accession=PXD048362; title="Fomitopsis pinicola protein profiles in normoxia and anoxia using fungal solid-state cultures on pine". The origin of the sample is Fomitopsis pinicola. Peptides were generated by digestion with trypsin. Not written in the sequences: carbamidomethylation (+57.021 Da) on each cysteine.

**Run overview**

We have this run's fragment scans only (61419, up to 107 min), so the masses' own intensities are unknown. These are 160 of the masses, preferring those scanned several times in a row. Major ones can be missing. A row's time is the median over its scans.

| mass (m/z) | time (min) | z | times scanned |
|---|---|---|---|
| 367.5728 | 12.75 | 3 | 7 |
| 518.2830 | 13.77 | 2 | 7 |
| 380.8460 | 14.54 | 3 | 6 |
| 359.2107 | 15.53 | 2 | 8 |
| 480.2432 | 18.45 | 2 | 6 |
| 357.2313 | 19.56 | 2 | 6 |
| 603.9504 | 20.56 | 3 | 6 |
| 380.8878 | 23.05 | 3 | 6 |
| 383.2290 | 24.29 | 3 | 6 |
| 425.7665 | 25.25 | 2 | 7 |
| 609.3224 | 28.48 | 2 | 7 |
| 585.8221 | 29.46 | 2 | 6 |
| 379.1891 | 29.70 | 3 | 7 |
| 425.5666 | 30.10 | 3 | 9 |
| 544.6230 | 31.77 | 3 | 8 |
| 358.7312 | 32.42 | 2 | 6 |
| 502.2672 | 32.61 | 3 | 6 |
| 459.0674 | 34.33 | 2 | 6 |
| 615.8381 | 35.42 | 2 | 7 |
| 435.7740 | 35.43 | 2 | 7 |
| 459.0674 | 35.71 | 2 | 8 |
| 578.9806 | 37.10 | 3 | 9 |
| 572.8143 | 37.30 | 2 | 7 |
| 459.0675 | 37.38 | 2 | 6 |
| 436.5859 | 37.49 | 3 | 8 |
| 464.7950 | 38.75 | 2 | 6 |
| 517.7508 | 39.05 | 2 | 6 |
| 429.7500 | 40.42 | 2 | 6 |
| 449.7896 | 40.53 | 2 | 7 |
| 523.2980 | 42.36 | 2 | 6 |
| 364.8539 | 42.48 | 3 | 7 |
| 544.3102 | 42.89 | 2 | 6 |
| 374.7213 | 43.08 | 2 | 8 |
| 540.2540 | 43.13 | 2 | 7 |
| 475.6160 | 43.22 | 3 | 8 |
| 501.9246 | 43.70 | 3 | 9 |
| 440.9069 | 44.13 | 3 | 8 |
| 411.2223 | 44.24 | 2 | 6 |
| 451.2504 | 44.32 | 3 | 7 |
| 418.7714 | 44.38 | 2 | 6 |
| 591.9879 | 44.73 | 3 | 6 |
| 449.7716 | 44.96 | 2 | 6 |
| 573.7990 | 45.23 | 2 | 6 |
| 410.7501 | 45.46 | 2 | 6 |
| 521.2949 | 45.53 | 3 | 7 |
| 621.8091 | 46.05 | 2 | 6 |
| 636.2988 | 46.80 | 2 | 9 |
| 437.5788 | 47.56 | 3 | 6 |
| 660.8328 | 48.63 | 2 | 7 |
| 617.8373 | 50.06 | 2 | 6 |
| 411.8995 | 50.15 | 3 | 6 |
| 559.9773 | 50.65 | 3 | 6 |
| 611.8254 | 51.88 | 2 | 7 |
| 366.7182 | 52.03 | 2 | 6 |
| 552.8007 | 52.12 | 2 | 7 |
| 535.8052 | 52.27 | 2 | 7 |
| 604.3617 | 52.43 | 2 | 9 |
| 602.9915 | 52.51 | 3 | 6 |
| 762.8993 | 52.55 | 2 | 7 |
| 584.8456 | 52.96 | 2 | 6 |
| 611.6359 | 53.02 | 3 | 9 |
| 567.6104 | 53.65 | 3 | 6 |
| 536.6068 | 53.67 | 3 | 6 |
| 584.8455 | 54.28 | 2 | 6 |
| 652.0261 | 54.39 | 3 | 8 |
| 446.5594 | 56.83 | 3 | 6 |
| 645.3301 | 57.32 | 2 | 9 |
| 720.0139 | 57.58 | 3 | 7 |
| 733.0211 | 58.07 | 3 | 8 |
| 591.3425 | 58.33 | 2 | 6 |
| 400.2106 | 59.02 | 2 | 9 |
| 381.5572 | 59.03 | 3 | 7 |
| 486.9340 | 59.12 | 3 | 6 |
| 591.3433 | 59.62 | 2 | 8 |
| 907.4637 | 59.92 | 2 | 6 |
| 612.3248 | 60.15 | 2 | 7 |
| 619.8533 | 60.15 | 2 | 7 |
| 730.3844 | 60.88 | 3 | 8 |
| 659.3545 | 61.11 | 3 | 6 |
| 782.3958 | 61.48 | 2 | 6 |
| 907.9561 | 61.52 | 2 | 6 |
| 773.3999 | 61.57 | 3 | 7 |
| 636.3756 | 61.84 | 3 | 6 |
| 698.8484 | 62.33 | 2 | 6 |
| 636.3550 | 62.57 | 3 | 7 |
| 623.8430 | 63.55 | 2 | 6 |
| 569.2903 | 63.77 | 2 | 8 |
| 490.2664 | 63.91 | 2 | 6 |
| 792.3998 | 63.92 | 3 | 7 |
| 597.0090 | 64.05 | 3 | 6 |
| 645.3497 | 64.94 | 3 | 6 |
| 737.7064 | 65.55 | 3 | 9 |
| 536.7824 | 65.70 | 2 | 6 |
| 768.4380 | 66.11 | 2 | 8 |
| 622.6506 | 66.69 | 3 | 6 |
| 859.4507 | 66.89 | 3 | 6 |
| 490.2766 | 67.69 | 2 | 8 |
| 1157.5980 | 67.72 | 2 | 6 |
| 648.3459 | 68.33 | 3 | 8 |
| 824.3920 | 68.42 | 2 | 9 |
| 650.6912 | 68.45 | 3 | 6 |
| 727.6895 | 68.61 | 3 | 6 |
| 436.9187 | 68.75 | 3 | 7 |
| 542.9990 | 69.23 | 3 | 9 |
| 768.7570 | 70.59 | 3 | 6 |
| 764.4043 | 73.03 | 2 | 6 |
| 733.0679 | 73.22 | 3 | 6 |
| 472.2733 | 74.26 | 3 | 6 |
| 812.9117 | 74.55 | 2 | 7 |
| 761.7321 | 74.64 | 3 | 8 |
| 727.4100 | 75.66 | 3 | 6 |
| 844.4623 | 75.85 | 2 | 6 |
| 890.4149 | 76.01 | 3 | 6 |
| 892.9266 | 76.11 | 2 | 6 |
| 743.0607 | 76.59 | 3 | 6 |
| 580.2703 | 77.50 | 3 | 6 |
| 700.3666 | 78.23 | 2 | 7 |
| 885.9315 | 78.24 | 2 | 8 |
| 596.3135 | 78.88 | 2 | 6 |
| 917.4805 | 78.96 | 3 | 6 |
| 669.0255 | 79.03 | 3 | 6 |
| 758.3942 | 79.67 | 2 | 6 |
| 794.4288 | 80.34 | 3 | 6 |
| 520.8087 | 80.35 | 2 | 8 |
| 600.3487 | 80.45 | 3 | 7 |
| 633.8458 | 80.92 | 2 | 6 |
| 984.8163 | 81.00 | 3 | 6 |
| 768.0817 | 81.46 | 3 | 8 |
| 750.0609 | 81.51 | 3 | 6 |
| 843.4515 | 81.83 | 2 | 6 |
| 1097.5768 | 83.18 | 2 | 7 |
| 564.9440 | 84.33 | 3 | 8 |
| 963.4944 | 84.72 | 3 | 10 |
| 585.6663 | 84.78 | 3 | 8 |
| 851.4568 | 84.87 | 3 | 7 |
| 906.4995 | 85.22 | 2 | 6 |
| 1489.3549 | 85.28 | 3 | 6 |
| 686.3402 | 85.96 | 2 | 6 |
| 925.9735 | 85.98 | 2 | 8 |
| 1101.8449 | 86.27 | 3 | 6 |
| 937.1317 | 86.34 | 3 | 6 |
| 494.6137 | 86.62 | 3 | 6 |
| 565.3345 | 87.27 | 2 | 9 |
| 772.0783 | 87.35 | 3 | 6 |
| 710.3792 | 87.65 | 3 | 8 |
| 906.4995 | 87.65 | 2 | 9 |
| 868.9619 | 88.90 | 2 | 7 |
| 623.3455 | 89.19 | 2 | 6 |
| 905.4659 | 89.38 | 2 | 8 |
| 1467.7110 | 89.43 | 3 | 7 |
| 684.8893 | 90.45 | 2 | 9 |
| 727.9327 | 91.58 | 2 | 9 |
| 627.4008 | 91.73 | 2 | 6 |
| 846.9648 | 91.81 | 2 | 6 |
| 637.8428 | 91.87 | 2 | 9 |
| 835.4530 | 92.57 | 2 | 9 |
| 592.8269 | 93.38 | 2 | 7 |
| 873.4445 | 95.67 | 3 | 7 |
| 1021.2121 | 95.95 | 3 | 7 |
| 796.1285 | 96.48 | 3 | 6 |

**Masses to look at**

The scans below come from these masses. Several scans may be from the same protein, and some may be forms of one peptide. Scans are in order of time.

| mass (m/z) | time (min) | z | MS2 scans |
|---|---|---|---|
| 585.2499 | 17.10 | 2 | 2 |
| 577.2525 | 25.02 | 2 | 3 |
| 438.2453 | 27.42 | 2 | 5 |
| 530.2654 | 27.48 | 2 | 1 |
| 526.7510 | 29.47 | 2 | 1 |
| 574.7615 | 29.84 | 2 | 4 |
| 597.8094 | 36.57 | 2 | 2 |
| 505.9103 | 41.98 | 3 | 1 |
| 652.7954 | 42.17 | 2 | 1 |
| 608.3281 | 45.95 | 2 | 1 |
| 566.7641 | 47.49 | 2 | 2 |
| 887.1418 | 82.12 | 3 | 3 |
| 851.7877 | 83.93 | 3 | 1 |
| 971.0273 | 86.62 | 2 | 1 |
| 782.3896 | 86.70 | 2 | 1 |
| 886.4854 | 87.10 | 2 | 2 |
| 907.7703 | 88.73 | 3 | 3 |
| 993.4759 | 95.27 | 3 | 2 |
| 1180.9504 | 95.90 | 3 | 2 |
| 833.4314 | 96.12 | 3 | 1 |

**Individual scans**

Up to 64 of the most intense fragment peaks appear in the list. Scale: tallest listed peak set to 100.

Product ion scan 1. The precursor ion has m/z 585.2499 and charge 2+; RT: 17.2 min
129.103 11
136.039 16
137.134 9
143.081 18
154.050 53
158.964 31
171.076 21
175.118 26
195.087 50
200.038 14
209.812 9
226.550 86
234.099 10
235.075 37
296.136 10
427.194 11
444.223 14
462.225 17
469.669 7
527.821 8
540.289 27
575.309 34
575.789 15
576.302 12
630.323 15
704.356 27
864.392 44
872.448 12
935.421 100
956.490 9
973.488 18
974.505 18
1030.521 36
Marked peaks:
mz,ion
171.08,b2-CH4SO
175.12,y1
235.08,b2
444.22,y4-H2O
462.23,y4
575.31,y5
704.36,y6
864.39,y7
935.42,y8
Sequences that fit:
1. SM(ox)ACELGTER - 0.99
From: NAD-binding protein (FOMPIDRAFT_1026770, S8EP34, Fomitopsis schrenkii)
Looks chimeric with: HGTLESVGPDR (2+, m/z 584.29): b2 195.09, b3 296.14, y6 630.32, y8 872.45, y9 973.49

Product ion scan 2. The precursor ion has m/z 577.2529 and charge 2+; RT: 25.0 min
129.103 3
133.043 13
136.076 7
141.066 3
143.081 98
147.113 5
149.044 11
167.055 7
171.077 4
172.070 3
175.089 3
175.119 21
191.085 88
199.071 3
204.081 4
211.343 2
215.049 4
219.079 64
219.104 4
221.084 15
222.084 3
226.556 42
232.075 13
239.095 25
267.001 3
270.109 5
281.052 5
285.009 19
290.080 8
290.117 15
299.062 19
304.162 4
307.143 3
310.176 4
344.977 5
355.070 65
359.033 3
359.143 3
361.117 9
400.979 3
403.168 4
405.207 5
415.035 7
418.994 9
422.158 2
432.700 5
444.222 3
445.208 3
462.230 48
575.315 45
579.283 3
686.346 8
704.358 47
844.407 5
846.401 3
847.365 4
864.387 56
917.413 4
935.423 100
Compared with scan 1, the neutral mass is about 15.99 Da lighter. Recurring here: scan 1's y1, y4, y5, y6, y7 and y8. Moved by the same mass: scan 1's b2 to 219.08.
Marked peaks:
mz,ion
133.04,C(cam) immonium
175.12,y1
191.09,a2
204.08,internal-AC-CO
219.08,b2
232.08,internal-AC
290.08,internal-CE
290.12,b3
304.16,y2
361.12,internal-ACE
405.21,y3
432.70,y7 2+
444.22,y4-H2O
445.21,y4-NH3
462.23,y4
575.32,y5
686.35,y6-H2O
704.36,y6
847.37,y7-NH3
864.39,y7
917.41,y8-H2O
935.42,y8
Sequences that fit:
1. SMACELGTER - 0.99
From: NAD-binding protein (FOMPIDRAFT_1026770, S8EP34, Fomitopsis schrenkii)

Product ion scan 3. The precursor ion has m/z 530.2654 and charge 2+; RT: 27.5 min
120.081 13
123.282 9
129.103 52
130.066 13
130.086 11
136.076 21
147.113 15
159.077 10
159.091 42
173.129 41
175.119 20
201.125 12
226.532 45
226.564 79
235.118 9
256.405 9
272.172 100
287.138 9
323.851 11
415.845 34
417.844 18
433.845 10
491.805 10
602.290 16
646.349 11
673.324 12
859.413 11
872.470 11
Marked peaks:
mz,ion
159.09,W immonium
173.13,a2
175.12,y1
201.13,b2
272.17,y2
602.29,y6
673.32,b7
859.41,y8
Sequences that fit:
1. TVWAAGSDPR - 0.99
From: Gamma-glutamyltranspeptidase (FOMPIDRAFT_98772, S8EFW9, Fomitopsis schrenkii)

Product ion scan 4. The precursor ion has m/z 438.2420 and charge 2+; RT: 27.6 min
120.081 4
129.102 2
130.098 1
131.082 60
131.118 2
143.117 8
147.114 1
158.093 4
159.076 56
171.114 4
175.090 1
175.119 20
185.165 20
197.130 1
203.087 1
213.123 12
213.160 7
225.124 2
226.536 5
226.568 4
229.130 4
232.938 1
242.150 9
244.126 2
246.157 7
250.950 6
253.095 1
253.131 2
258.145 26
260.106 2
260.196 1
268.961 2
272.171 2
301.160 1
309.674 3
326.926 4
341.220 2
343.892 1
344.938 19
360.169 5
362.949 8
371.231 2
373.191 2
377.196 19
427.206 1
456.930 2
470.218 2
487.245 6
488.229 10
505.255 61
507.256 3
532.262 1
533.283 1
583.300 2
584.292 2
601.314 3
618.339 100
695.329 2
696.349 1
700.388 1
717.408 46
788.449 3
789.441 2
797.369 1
Marked peaks:
mz,ion
131.08,a2
143.12,internal-AV-CO
158.09,y1-NH3
159.08,b2
171.11,internal-AV
175.09,internal-MA-CO
175.12,y1
185.17,internal-VL-CO
203.09,internal-MA
213.16,internal-VL
229.13,y2-NH3
242.15,internal-LQ
246.16,y2
253.13,y4 2+
258.15,b3
260.11,internal-QM
301.16,y5-NH3 2+
309.67,y5 2+
341.22,internal-VLQ
360.17,y3-NH3
371.23,b4
373.19,internal-LQM
377.20,y3
487.25,y4-H2O
488.23,y4-NH3
505.26,y4
601.31,y5-NH3
618.34,y5
700.39,y6-NH3
717.41,y6
788.45,y7
Sequences that fit:
1. SAVLQMAR - 0.99
From: NAD-binding protein (FOMPIDRAFT_1026770, S8EP34, Fomitopsis schrenkii)

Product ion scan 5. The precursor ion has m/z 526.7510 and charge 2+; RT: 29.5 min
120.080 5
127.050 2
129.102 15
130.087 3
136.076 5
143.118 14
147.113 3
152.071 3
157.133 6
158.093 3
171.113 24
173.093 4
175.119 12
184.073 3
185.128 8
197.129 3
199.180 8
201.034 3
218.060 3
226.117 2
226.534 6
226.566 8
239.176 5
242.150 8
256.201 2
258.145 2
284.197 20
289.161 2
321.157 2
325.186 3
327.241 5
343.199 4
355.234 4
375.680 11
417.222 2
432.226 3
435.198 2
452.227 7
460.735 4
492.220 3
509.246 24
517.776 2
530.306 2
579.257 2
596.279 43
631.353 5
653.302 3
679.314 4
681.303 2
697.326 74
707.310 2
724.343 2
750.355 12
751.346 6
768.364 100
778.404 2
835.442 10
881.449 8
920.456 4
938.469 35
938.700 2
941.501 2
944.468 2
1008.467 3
Marked peaks:
mz,ion
120.08,F immonium
158.09,y1-NH3
175.12,y1
218.06,b2
289.16,y2
417.22,y3
530.31,y4
631.35,y5
835.44,y7
Sequences that fit:
1. GCGFTLQNR - 0.90
From: Gamma-glutamyltranspeptidase (FOMPIDRAFT_98772, S8EFW9, Fomitopsis schrenkii)
Looks chimeric with: LGIATSGGGYR (2+, m/z 526.28): b2 171.11, b3 284.20, b4 355.23, y4 452.23, y5 509.25, y6 596.28, y7 697.33, y8 768.36, y9 881.45, y10 938.47

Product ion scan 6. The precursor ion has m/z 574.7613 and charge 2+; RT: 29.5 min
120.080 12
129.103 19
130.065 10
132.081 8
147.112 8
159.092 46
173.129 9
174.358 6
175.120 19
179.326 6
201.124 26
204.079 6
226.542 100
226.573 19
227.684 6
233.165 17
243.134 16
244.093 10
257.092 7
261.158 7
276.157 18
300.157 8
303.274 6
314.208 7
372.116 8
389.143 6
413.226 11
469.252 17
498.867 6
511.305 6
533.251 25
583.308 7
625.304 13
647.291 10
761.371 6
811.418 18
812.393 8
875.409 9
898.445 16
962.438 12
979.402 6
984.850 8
Marked peaks:
mz,ion
159.09,W immonium
175.12,y1
389.14,b3
469.25,y4-CH4SO
533.25,y4
647.29,y5
875.41,y7
898.45,y8-CH4SO
962.44,y8
Sequences that fit:
1. WSDLNPM(ox)NR - 0.99
From: NAD-binding protein (FOMPIDRAFT_1026770, S8EP34, Fomitopsis schrenkii)

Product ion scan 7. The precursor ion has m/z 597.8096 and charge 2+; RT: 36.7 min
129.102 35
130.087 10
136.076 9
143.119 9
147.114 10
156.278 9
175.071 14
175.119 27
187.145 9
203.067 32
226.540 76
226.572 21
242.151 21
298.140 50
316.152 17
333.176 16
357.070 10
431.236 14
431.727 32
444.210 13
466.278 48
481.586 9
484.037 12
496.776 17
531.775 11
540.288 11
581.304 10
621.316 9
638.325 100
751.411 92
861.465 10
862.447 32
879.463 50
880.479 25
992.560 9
Marked peaks: none made
Sequences that fit: none found

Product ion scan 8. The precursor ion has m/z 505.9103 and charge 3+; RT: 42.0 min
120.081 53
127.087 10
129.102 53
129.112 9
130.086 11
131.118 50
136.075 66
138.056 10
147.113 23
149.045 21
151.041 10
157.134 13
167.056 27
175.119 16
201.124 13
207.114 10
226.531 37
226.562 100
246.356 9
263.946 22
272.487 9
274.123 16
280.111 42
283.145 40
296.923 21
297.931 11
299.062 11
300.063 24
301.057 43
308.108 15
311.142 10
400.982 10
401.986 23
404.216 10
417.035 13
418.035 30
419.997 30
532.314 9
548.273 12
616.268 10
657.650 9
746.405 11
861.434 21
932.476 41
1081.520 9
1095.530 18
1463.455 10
Marked peaks:
mz,ion
120.08,F immonium
129.10,y1-H2O
130.09,y1-NH3
136.08,Y immonium
147.11,y1
274.12,b2
404.22,y4
532.31,y5
548.27,y10 2+
746.41,y7
861.43,y8
932.48,y9
1095.53,y10
Sequences that fit:
1. LCFYADVDKAGEK - 0.99
From: GOLD domain-containing protein (FOMPIDRAFT_1038900, S8DSU0, Fomitopsis schrenkii)

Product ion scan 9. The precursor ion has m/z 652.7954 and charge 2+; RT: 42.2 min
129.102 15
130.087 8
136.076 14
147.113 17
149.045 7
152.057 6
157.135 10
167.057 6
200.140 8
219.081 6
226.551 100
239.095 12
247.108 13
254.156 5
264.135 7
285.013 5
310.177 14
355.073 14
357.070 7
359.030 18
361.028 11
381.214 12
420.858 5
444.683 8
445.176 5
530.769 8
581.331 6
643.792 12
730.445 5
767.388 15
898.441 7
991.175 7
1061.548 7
Marked peaks:
mz,ion
129.10,y1-H2O
130.09,y1-NH3
136.08,Y immonium
147.11,y1
264.14,a2
310.18,y2
381.21,y3
581.33,y5
643.79,p-H2O 2+
767.39,y7
898.44,y8
Sequences that fit:
1. QYDMDATVAYK - 0.99
From: Formamidase (FOMPIDRAFT_1063503, S8EV26, Fomitopsis schrenkii)

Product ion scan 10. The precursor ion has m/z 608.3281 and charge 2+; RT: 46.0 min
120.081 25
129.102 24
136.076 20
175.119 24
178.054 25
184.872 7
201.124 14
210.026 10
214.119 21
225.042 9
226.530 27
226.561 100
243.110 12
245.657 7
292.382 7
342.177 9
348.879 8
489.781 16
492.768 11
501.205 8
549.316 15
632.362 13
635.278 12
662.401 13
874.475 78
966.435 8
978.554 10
Marked peaks:
mz,ion
120.08,F immonium
175.12,y1
214.12,b2
342.18,b3
492.77,y8-H2O 2+
549.32,y4
662.40,y5
874.48,y7
Sequences that fit:
1. VNQPDIVFQR - 0.99
From: Gamma-glutamyltranspeptidase (FOMPIDRAFT_98772, S8EFW9, Fomitopsis schrenkii)

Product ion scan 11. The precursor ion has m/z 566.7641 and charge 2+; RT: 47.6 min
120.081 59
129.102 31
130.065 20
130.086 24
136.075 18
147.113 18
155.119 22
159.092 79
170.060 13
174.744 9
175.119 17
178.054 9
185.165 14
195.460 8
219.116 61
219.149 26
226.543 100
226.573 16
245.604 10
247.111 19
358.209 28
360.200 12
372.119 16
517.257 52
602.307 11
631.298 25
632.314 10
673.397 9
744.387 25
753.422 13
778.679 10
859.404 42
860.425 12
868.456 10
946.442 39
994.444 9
Against scan 6, this peptide measures about 15.99 Da lighter. Shared peaks include scan 6's y1. Moved by the same mass: that scan's y4 to 517.26, y5 to 631.30, y7 to 859.40, y8 to 946.44.
Marked peaks:
mz,ion
159.09,W immonium
175.12,y1
517.26,y4
631.30,y5
744.39,y6
859.40,y7
946.44,y8
Sequences that fit:
1. WSDLNPMNR - 0.99
From: NAD-binding protein (FOMPIDRAFT_1026770, S8EP34, Fomitopsis schrenkii)

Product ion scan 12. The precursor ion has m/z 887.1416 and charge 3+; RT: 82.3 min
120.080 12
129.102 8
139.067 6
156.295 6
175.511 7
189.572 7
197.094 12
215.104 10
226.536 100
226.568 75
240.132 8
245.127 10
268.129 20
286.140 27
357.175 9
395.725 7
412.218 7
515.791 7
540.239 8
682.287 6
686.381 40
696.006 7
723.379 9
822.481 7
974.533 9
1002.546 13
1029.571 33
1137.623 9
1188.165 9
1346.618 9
Marked peaks:
mz,ion
120.08,F immonium
129.10,y1-H2O
197.09,b2-H2O
215.10,b2
268.13,b3-H2O
286.14,b3
357.18,b4
412.22,internal-PADK
540.24,b6-H2O
686.38,y6
1029.57,y9
Sequences that fit:
1. (ac)-ATAANSVPHPTLISIDPFVPADKQK - 0.60
From: Formamidase (FOMPIDRAFT_1063503, S8EV26, Fomitopsis schrenkii), if the peptide is right

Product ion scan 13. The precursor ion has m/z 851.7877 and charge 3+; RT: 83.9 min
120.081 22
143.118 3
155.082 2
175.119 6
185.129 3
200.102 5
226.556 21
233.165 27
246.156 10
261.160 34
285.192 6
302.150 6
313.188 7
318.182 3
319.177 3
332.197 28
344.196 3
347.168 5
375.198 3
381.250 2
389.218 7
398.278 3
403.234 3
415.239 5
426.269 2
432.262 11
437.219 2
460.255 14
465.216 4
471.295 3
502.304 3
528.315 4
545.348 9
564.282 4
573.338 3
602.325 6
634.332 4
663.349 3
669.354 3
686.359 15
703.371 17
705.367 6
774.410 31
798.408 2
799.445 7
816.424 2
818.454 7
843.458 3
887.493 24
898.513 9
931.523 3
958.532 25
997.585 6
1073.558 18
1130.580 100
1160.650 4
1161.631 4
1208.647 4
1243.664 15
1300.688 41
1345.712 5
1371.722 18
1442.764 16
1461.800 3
Marked peaks:
mz,ion
120.08,F immonium
175.12,y1
246.16,y2
375.20,b4
634.33,y5
705.37,y6
818.45,y7
1161.63,y10
1208.65,b13
1345.71,y12
Sequences that fit:
1. FAGVSHPGLIGTAPSTELLATWTAR - 0.90
From: Formamidase (FOMPIDRAFT_1063503, S8EV26, Fomitopsis schrenkii)
Looks chimeric with: FLAAGIGDALATNLEAR (2+, m/z 851.96): b2 261.16, b3 332.20, b4 403.23, b5 460.26, b6 573.34, y5 602.33, y6 703.37, y7 774.41, b9 816.42, y8 887.49, y9 958.53, y10 1073.56, y11 1130.58, y12 1243.66, y13 1300.69, y14 1371.72, y15 1442.76

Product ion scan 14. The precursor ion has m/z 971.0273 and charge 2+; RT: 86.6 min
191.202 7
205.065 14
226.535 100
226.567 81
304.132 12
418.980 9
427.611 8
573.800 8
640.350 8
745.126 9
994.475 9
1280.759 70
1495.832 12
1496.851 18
Marked peaks:
mz,ion
205.07,b2
304.13,b3
1280.76,y12
1495.83,y14
Sequences that fit:
1. GM(ox)VAASQPLAVEAGLEILR - 0.60
From: Gamma-glutamyltranspeptidase (FOMPIDRAFT_98772, S8EFW9, Fomitopsis schrenkii), if the peptide is right

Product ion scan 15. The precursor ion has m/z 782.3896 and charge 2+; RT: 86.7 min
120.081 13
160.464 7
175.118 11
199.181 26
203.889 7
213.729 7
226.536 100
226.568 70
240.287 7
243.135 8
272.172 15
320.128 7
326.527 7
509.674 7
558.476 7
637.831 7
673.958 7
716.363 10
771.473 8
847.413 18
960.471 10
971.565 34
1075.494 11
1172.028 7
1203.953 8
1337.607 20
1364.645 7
Marked peaks:
mz,ion
120.08,F immonium
175.12,y1
199.18,a2
272.17,y2
716.36,y6
847.41,y7
960.47,y8
1075.49,y9
1337.61,y11
Sequences that fit:
1. LIDFDIMVESEPR - 0.99
From: GOLD domain-containing protein (FOMPIDRAFT_1038900, S8DSU0, Fomitopsis schrenkii)

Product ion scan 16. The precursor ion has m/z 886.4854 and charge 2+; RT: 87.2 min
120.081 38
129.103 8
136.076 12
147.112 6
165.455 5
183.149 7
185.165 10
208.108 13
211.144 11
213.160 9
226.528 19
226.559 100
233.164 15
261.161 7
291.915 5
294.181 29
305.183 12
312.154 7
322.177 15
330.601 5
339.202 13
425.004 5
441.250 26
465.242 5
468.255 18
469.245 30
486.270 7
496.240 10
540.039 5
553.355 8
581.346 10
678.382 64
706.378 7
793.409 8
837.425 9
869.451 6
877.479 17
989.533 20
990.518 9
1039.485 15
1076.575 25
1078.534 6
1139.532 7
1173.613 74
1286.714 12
Marked peaks:
mz,ion
120.08,F immonium
129.10,y1-H2O
136.08,Y immonium
147.11,y1
183.15,internal-PI-CO
208.11,b2-H2O
211.14,internal-PI
233.16,internal-IF-CO
261.16,internal-IF
305.18,y3
312.15,internal-PVD
322.18,b3-NH3
339.20,b3
469.25,b4-NH3
486.27,b4
496.24,internal-PSPVD
581.35,b5-H2O
678.38,y6
793.41,y7
877.48,p-H2O 2+
989.53,y9
1076.58,y10
1173.61,y11
1286.71,y12
Sequences that fit:
1. QPIFLPSPVDPLYSAK - 0.99
From: Formamidase (FOMPIDRAFT_1063503, S8EV26, Fomitopsis schrenkii)

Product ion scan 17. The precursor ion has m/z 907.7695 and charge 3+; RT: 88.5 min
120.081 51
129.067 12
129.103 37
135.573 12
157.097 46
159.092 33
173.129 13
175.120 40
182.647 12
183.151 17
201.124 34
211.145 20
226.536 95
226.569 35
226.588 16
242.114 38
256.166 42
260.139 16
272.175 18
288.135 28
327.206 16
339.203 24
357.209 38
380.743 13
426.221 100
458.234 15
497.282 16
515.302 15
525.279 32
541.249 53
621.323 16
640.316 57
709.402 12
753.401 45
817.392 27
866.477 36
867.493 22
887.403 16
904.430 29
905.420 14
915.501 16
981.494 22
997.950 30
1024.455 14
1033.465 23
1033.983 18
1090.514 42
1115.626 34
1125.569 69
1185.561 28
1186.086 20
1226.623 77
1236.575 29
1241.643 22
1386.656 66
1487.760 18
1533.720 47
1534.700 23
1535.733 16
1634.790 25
Marked peaks:
mz,ion
120.08,F immonium
129.10,a2
157.10,b2
159.09,W immonium
173.13,internal-VT-CO
175.12,y1
201.12,internal-VT
256.17,b3
260.14,internal-TW-CO
288.14,internal-TW
339.20,b4-H2O
357.21,b4
426.22,y4
525.28,b5-H2O
541.25,y5
640.32,y6
709.40,b7-H2O
753.40,y7
866.48,y8
981.49,y9
997.95,y19 2+
1024.46,y20-H2O 2+
1033.47,y20 2+
1125.57,y11
1226.62,y12
1386.66,y13
1533.72,y14
1634.79,y15
Sequences that fit:
1. GVVTWLASDASTFCTGSDIIVDGGHR - 0.99
From: NAD-binding protein (FOMPIDRAFT_1026770, S8EP34, Fomitopsis schrenkii)
Looks chimeric with: SGPLGSLFRPDNFVFGQSGAGNNWAK (3+, m/z 908.45): b3 242.11, y8 817.39, y9 904.43, b9 915.50, y12 1236.58, b14 1487.76

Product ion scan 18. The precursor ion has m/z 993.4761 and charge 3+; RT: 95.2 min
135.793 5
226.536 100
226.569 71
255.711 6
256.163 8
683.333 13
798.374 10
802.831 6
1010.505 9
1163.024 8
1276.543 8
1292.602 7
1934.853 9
Relative to scan 17, this peptide measures about 257.12 Da heavier. Recurring here: scan 17's b3. Moved by the same mass: that scan's y4 to 683.33 (y6 here), y5 to 798.37 (y7 here), y7 to 1010.51 (y9 here).
Marked peaks:
mz,ion
256.16,b3
683.33,y6
798.37,y7
1010.51,y9
Sequences that fit:
1. GVVTWLASDASTFCTGSDIIVDGGHRAW - 0.60
From: NAD-binding protein (FOMPIDRAFT_1026770, S8EP34, Fomitopsis schrenkii), if the peptide is right

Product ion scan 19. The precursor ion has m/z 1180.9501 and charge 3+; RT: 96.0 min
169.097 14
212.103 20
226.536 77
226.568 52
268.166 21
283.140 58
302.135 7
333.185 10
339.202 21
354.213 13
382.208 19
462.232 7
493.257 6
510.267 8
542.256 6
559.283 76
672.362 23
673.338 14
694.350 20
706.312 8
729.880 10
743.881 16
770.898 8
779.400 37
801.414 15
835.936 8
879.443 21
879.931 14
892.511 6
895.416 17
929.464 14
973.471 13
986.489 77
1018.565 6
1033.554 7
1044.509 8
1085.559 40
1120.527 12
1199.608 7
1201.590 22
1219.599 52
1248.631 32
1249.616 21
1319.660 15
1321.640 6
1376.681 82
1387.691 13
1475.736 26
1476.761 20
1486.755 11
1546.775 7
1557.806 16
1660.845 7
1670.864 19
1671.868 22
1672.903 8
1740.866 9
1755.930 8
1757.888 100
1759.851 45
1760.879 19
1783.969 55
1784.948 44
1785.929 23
Marked peaks:
mz,ion
169.10,internal-PA
212.10,internal-PN
268.17,internal-AVP
283.14,internal-PNA
302.14,b3
333.19,y3
339.20,internal-AVPA
382.21,internal-PNAV
462.23,y4
510.27,internal-PNAVGA
542.26,y5-NH3
559.28,y5
672.36,y6
694.35,b14 2+
743.88,b15 2+
779.40,b16 2+
801.41,y7
835.94,b17 2+
879.44,y17 2+
895.42,b8
929.46,y8
986.49,y9
1033.55,b21 2+
1085.56,y10
1120.53,b11
1201.59,b12-H2O
1219.60,b12
1248.63,y11
1319.66,y12
1376.68,y13
1387.69,b14
1475.74,y14
1486.76,b15
1546.78,y15
1557.81,b16
1660.85,y16
1670.86,b17
1671.87,b17 13C
1740.87,y17-NH3
1757.89,y17
1783.97,b18
Sequences that fit:
1. ETALVDEHPGAVPAVALLPNAVGAYVGQELPESAR - 0.98
From: Formamidase (FOMPIDRAFT_1063503, S8EV26, Fomitopsis schrenkii)

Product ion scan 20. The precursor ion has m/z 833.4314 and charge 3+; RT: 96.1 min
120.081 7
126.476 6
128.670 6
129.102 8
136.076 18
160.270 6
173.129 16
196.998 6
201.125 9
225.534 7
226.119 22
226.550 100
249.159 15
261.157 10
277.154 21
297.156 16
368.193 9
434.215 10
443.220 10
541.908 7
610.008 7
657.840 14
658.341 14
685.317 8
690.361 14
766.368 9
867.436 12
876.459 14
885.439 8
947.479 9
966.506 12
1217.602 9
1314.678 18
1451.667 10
Marked peaks:
mz,ion
129.10,y1-H2O
173.13,a2
201.13,b2
226.12,internal-PGA
297.16,internal-PGAA
368.19,internal-PGAAA
657.84,y13 2+
658.34,y13 2+ 13C
690.36,y6
867.44,b9-H2O
876.46,y7
885.44,b9
947.48,y8
966.51,b10-H2O
1217.60,y12
1314.68,y13
Sequences that fit:
1. SIPGTDLNSVTVPGAAAAWVDTVEK - 0.90
From: Gamma-glutamyltranspeptidase (FOMPIDRAFT_98772, S8EFW9, Fomitopsis schrenkii)

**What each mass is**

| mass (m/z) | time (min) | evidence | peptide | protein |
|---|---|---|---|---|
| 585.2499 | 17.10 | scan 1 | SM(ox)ACELGTER | NAD-binding protein (S8EP34) |
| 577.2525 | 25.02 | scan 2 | SMACELGTER | NAD-binding protein (S8EP34) |
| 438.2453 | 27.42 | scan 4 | SAVLQMAR | NAD-binding protein (S8EP34) |
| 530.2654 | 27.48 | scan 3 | TVWAAGSDPR | Gamma-glutamyltranspeptidase (S8EFW9) |
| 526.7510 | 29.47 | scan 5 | GCGFTLQNR | Gamma-glutamyltranspeptidase (S8EFW9) |
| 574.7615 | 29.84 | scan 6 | WSDLNPM(ox)NR | NAD-binding protein (S8EP34) |
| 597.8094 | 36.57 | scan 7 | unknown | - |
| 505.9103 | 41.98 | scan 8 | LCFYADVDKAGEK | GOLD domain-containing protein (S8DSU0) |
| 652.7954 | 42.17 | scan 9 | QYDMDATVAYK | Formamidase (S8EV26) |
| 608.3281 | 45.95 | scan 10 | VNQPDIVFQR | Gamma-glutamyltranspeptidase (S8EFW9) |
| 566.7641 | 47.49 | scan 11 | WSDLNPMNR | NAD-binding protein (S8EP34) |
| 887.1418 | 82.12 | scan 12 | (ac)-ATAANSVPHPTLISIDPFVPADKQK (uncertain) | Formamidase (S8EV26), if the peptide is right |
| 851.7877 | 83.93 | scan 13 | FAGVSHPGLIGTAPSTELLATWTAR | Formamidase (S8EV26) |
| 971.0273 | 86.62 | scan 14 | GM(ox)VAASQPLAVEAGLEILR (uncertain) | Gamma-glutamyltranspeptidase (S8EFW9), if the peptide is right |
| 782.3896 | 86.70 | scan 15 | LIDFDIMVESEPR | GOLD domain-containing protein (S8DSU0) |
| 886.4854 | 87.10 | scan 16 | QPIFLPSPVDPLYSAK | Formamidase (S8EV26) |
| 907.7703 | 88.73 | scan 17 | GVVTWLASDASTFCTGSDIIVDGGHR | NAD-binding protein (S8EP34) |
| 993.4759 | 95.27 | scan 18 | GVVTWLASDASTFCTGSDIIVDGGHRAW (uncertain) | NAD-binding protein (S8EP34), if the peptide is right |
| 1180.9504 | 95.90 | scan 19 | ETALVDEHPGAVPAVALLPNAVGAYVGQELPESAR | Formamidase (S8EV26) |
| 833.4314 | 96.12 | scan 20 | SIPGTDLNSVTVPGAAAAWVDTVEK | Gamma-glutamyltranspeptidase (S8EFW9) |

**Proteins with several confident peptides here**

- Scans 1, 2, 4, 6, 11 and 17: 4 peptides of NAD-binding protein (FOMPIDRAFT_1026770, S8EP34, Fomitopsis schrenkii). These scans cover residues 209-226, 256-264 and 273-298 of its 300 residues. Scan 18 may belong here too.
- Scans 3, 5, 10 and 20: 4 peptides of Gamma-glutamyltranspeptidase (FOMPIDRAFT_98772, S8EFW9, Fomitopsis schrenkii). These scans cover residues 8-17, 117-141, 407-415 and 565-574 of its 583 residues. Scan 14 may belong here too.
- Scans 8 and 15: 2 peptides of GOLD domain-containing protein (FOMPIDRAFT_1038900, S8DSU0, Fomitopsis schrenkii). These scans cover residues 36-48 and 111-123 of its 214 residues.
- Scans 9, 13, 16 and 19: 4 peptides of Formamidase (FOMPIDRAFT_1063503, S8EV26, Fomitopsis schrenkii). These scans cover residues 155-214, 300-315 and 331-341 of its 421 residues. Scan 12 may belong here too.